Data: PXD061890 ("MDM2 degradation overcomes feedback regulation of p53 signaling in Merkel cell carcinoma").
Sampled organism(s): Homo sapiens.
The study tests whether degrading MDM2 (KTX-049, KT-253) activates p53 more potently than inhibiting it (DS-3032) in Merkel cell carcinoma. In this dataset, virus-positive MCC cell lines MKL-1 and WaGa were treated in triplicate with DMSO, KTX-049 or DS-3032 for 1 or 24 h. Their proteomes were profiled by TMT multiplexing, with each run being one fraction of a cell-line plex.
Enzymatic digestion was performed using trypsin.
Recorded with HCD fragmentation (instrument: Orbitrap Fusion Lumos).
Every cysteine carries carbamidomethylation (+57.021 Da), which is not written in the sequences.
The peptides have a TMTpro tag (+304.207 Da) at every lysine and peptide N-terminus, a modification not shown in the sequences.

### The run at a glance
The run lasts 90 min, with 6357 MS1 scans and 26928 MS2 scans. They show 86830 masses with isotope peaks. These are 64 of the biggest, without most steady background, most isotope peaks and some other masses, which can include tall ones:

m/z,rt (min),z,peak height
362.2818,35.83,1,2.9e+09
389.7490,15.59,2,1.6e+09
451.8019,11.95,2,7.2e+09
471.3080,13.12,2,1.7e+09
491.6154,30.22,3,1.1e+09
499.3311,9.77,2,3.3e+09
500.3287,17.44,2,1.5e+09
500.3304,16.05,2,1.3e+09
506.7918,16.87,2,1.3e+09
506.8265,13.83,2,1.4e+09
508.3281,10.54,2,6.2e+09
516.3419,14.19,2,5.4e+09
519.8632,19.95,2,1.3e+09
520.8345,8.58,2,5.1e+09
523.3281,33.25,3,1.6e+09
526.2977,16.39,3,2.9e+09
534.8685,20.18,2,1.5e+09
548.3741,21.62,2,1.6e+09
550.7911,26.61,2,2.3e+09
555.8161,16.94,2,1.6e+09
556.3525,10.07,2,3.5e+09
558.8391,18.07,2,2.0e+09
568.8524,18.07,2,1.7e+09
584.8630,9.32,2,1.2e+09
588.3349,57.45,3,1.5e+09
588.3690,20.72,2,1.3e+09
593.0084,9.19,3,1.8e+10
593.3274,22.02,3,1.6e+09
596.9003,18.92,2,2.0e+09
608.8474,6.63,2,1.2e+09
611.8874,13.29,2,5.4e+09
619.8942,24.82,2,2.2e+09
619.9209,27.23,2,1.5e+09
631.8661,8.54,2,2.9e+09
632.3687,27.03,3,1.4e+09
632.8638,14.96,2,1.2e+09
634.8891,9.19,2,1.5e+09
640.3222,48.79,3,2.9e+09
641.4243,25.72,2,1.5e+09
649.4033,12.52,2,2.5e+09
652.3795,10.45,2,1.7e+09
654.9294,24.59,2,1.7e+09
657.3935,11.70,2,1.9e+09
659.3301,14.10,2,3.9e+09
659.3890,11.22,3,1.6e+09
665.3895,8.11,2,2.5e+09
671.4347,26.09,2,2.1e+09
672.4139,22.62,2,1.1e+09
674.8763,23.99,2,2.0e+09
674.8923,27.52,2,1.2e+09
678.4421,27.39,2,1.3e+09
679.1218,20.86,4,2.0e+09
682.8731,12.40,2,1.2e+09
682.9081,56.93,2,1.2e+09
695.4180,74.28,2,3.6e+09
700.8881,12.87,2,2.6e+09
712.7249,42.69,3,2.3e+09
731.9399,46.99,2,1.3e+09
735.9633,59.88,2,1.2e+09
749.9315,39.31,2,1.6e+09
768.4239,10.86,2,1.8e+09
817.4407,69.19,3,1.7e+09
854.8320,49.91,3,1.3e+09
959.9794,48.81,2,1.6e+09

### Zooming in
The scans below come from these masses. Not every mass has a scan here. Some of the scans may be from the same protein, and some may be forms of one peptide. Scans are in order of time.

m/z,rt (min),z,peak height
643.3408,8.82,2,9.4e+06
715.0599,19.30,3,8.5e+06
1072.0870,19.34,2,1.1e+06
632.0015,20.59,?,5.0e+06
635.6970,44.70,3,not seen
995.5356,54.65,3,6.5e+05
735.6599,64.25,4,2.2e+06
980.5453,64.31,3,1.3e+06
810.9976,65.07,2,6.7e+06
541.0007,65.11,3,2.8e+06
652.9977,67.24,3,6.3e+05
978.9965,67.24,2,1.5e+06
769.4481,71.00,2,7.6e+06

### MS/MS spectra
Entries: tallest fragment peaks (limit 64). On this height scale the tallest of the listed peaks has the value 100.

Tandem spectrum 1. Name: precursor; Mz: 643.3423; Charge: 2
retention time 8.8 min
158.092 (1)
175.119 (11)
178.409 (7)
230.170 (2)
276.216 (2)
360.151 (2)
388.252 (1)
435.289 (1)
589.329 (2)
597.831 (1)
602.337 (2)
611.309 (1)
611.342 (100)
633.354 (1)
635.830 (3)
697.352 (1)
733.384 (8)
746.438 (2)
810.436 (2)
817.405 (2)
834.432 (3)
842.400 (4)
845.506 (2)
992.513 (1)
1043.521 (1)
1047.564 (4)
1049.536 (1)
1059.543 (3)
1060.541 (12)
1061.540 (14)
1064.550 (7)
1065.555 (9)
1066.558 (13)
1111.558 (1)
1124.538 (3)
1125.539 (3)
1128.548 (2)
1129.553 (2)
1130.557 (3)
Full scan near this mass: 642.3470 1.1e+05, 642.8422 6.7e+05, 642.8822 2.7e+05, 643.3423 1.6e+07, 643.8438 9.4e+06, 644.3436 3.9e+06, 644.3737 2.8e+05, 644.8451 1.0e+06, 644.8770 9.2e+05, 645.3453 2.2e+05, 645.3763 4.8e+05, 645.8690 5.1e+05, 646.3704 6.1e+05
ID: M[+15.9949]TGSLVSDR
Posterior probability: 90%
Protein: Histone acetyltransferase KAT5 (KAT5, Q92993)
Explained peaks: y1 175.12, y5 589.33, y7 733.38, y8 834.43, b4 697.35, b5 810.44, b8 1111.56, y1-NH3 158.09, y3-NH3 360.15, y8-NH3 817.41, b4-CH4SO 633.35, b5-CH4SO 746.44, b6-CH4SO 845.51, b8-CH4SO 1047.56, parent-CH4SO++ 611.34

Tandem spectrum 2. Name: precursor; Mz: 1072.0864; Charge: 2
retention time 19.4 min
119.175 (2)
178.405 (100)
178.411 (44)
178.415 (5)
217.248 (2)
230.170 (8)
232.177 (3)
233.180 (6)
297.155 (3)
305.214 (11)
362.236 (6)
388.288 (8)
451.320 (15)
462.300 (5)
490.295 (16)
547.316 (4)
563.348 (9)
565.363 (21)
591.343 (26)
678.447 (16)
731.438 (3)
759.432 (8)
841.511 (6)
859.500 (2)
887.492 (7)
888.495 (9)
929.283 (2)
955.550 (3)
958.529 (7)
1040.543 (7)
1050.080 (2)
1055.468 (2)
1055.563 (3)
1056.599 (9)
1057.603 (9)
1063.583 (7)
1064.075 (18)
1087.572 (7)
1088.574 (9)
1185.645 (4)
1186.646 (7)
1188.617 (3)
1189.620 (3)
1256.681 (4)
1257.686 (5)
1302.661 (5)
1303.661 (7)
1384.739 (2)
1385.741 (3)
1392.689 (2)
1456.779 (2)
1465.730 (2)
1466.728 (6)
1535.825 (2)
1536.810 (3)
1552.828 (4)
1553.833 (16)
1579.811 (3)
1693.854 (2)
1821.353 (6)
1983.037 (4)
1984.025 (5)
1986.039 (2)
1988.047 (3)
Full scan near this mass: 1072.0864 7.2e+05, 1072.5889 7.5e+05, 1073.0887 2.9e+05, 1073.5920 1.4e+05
ID: GQTPAQAETNYLNK
Posterior probability: 99%
Protein: Band 4.1-like protein 5 (EPB41L5, Q9HCM4)
Explained peaks: y1 451.32, y2 565.36, y3 678.45, y4 841.51, y5 955.55, y6 1056.60, y7 1185.65, y8 1256.68, y9 1384.74, y11 1552.83, b1 362.24, b2 490.30, b3 591.34, b5 759.43, b6 887.49, b7 958.53, b8 1087.57, b9 1188.62, b10 1302.66, b11 1465.73, a2 462.30, a3 563.35, a5 731.44, a6 859.50, parent-NH3++ 1063.58, internal PAQ 297.16, cleaved tag 305.21, y6 isotope 1057.60, b8 isotope 1088.57, b9 isotope 1189.62, y8 isotope 1257.69, b10 isotope 1303.66, y9 isotope 1385.74

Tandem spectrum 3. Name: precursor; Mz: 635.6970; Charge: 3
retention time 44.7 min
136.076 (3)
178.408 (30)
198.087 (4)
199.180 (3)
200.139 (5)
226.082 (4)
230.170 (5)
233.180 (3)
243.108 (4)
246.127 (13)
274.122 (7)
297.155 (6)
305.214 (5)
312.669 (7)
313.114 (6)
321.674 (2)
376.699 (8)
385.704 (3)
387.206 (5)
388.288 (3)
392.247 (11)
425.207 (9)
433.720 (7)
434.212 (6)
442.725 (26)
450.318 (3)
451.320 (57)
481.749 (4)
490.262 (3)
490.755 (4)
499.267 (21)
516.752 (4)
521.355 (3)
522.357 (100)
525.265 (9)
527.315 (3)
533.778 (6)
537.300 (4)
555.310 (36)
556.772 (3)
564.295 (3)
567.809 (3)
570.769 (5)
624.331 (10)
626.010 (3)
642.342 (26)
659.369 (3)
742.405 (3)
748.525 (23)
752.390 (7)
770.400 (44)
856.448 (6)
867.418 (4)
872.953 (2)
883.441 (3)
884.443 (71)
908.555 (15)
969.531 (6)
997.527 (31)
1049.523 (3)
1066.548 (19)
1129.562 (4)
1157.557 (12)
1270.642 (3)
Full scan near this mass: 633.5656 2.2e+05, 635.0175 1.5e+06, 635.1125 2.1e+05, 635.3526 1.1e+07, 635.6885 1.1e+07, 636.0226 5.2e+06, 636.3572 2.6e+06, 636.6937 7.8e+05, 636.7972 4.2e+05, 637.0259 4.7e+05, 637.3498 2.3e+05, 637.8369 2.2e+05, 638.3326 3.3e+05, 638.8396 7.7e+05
ID: SYSQNLCLLAK
Posterior probability: 99%
Protein: Histone acetyltransferase KAT5 (KAT5, Q92993)
Explained peaks: y1 451.32, y2 522.36, y4 748.53, y5 908.56, b1 392.25, b2 555.31, b3 642.34, b4 770.40, b5 884.44, b6 997.53, b7 1157.56, b8 1270.64, b2-H2O 537.30, b3-H2O 624.33, b4-H2O 752.39, b5-NH3 867.42, a2 527.32, a4 742.41, a5 856.45, a6 969.53, a7 1129.56, internal QN 243.11, internal LC-CO 246.13, internal LC 274.12, internal LCL 387.21, immonium Y 136.08, cleaved tag 305.21

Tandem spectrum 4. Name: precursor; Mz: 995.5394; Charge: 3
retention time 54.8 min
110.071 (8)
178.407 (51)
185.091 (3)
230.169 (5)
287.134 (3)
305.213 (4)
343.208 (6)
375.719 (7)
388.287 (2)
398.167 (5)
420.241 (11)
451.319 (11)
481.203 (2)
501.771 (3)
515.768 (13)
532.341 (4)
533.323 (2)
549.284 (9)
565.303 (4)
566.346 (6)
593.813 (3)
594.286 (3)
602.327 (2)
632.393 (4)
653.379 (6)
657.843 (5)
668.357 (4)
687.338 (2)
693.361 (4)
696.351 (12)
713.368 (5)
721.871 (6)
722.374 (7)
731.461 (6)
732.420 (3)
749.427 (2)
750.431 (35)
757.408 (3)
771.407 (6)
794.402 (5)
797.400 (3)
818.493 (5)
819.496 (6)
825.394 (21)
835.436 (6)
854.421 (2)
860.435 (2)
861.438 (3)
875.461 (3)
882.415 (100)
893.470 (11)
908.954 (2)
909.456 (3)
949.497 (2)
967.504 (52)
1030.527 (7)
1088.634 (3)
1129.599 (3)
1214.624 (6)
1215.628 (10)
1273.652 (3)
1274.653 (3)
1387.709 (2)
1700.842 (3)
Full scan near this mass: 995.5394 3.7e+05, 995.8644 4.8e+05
ID: VEVVSPATPVPSETAPASVFPQNGAAR isolated at M+2
Posterior probability: 80%
Protein: Histone acetyltransferase KAT5 (KAT5, Q92993), if the peptide is right
Explained peaks: y7 713.37, y8 860.44, y12 1214.62, b2 533.32, b3 632.39, b4 731.46, b5 818.49, cleaved tag 305.21, b5 isotope 819.50, y8 isotope 861.44, y12 isotope 1215.63

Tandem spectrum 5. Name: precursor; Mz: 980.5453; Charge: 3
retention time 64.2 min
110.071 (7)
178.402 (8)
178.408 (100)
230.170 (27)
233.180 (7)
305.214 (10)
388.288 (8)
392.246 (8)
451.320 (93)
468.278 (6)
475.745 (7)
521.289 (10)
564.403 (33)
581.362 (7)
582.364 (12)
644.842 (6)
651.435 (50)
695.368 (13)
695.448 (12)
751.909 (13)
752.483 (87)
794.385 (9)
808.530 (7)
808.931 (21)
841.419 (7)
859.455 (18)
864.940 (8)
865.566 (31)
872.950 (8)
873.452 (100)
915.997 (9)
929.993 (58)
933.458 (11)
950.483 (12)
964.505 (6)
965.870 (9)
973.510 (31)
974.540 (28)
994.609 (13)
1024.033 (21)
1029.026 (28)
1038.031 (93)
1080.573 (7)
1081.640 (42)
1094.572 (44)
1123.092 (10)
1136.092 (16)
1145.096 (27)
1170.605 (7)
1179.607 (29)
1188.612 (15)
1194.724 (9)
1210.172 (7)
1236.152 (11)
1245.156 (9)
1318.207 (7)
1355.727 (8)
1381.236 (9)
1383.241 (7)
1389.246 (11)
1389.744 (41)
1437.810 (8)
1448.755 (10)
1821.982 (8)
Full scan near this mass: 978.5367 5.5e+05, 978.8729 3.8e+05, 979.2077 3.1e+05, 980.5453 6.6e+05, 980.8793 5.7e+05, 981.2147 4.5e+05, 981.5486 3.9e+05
ID: SESGERPQITINEISEITSIK
Posterior probability: 99%
Protein: Histone acetyltransferase KAT5 (KAT5, Q92993)
Explained peaks: y1 451.32, y2 564.40, y3 651.44, y4 752.48, y5 865.57, y6 994.61, y7 1081.64, y8 1194.72, y10 1437.81, y19++ 1210.17, b1 392.25, b2 521.29, b5 794.39, b6 950.48, b6++ 475.75, b9++ 644.84, b10++ 695.37, b11++ 751.91, b12++ 808.93, b13++ 873.45, b14++ 929.99, b15++ 973.51, b16++ 1038.03, b17++ 1094.57, b18++ 1145.10, b19++ 1188.61, b20++ 1245.16, b6-NH3 933.46, b13-NH3++ 864.94, b15-H2O++ 964.51, b16-H2O++ 1029.03, b18-H2O++ 1136.09, b19-H2O++ 1179.61, b20-H2O++ 1236.15, parent-H2O+++ 974.54, cleaved tag 305.21

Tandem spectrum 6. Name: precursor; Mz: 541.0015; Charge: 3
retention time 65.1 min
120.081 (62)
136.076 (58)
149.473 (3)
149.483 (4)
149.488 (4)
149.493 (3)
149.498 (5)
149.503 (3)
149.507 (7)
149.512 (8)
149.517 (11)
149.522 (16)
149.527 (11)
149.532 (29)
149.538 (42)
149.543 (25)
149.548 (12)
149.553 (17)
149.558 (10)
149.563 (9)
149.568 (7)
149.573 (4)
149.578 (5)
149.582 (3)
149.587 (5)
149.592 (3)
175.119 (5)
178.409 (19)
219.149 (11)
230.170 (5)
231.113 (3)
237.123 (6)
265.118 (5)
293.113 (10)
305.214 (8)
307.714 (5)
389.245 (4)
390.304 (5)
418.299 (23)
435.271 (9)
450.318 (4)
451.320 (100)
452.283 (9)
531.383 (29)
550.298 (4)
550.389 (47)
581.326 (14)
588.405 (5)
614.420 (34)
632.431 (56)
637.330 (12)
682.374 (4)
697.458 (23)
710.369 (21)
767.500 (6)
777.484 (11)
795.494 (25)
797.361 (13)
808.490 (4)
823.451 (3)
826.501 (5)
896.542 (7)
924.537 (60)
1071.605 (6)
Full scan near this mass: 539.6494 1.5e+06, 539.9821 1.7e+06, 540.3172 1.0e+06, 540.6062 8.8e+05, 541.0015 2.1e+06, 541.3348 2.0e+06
ID: LLTYEFVK
Posterior probability: 99%
Protein: Melanoma-associated antigen D1 (MAGED1, Q9Y5V3)
Explained peaks: y1 451.32, y2 550.39, y3 697.46, y4 826.50, b1 418.30, b2 531.38, b3 632.43, b4 795.49, b5 924.54, b6 1071.61, y4-H2O 808.49, b3-H2O 614.42, b4-H2O 777.48, a1 390.30, a4 767.50, a5 896.54, internal TY-CO 237.12, internal TY 265.12, internal YE 293.11, immonium F 120.08, immonium Y 136.08, cleaved tag 305.21

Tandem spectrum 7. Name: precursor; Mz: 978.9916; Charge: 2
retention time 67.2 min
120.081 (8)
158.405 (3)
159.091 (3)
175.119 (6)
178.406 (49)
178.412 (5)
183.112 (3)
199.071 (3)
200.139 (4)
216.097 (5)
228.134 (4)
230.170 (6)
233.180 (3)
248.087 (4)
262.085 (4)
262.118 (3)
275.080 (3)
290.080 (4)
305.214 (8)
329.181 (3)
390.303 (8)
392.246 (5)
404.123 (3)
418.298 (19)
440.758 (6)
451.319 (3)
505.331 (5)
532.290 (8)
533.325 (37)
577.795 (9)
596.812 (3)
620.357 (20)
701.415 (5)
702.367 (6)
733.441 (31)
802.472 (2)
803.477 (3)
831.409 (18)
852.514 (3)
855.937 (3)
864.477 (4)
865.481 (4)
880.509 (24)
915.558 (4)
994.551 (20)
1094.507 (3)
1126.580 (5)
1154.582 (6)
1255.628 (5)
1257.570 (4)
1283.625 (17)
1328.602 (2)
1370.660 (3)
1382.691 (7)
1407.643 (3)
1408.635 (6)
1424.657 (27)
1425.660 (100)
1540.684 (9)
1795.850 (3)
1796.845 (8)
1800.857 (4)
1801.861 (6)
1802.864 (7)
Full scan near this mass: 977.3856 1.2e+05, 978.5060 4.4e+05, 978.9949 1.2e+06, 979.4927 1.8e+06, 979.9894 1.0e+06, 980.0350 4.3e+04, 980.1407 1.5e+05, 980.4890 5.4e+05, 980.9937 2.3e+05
ID: IDPAYFDENWLNR
Posterior probability: 99%
Protein: Protein Hook homolog 3 (HOOK3, Q86VS8)
Explained peaks: y1 175.12, y5 702.37, y6 831.41, y11 1424.66, b1 418.30, b2 533.33, b4 701.42, b5 864.48, b7 1126.58, y11-NH3 1407.64, a1 390.30, a2 505.33, immonium F 120.08, immonium W 159.09, cleaved tag 305.21, b5 isotope 865.48

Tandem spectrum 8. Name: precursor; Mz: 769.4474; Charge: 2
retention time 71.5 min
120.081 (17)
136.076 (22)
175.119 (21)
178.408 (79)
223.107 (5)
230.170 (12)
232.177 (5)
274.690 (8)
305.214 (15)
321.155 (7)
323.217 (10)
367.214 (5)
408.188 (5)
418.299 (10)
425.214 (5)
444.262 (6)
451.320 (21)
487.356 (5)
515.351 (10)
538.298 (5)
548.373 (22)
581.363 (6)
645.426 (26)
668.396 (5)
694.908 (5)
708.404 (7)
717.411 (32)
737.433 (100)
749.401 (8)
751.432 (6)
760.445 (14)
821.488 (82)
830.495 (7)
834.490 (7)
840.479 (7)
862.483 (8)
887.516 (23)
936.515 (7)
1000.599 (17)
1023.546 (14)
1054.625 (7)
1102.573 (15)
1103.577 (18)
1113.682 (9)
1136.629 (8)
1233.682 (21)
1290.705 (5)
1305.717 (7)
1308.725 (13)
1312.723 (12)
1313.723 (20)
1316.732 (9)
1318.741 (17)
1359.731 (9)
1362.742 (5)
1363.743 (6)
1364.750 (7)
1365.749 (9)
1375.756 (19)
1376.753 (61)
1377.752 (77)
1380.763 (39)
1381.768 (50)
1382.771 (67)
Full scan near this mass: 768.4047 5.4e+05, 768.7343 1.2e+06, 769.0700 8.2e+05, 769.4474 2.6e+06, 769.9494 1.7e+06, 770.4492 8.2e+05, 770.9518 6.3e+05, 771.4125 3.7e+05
ID: PLSDLGLISYR
Posterior probability: 50%
Lower-ranked matches: PLSDLGLLSYR (50%)
These differ only by I and L, which have the same mass.
Protein: Histone acetyltransferase KAT5 (KAT5, Q92993) (or a close relative)
Explained peaks for the leading candidate: y1 175.12, y3 425.21, y4 538.30, y6 708.40, y7 821.49, y8 936.52, y9 1023.55, y10 1136.63, b2 515.35, b4 717.41, b5 830.50, b6 887.52, b7 1000.60, b8 1113.68, y2-NH3 321.16, y3-NH3 408.19, a2 487.36, parent-H2O++ 760.45, immonium Y 136.08, cleaved tag 305.21

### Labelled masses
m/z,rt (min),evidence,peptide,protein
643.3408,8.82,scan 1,M[+15.9949]TGSLVSDR,KAT5
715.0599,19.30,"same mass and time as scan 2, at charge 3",GQTPAQAETNYLNK,EPB41L5
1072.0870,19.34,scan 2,GQTPAQAETNYLNK,EPB41L5
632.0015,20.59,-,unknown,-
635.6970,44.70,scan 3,SYSQNLCLLAK,KAT5
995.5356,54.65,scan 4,VEVVSPATPVPSETAPASVFPQNGAAR isolated at M+2 (uncertain),"KAT5, if the peptide is right"
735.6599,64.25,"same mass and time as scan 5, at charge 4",SESGERPQITINEISEITSIK,KAT5
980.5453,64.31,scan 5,SESGERPQITINEISEITSIK,KAT5
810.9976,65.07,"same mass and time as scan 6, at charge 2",LLTYEFVK,MAGED1
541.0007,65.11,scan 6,LLTYEFVK,MAGED1
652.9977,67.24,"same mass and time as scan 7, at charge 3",IDPAYFDENWLNR,HOOK3
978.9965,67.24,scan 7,IDPAYFDENWLNR,HOOK3
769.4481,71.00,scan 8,PLSDLGLISYR (I or L uncertain),KAT5 (or a close relative)

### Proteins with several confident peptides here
- Scans 1, 3, 5 and 8: 4 peptides of Histone acetyltransferase KAT5 (KAT5, Q92993). These scans cover residues 212-220, 311-321, 405-415 and 431-451 of its 513 residues. 1 of the peptides could also come from a close relative. Scan 4 may belong here too.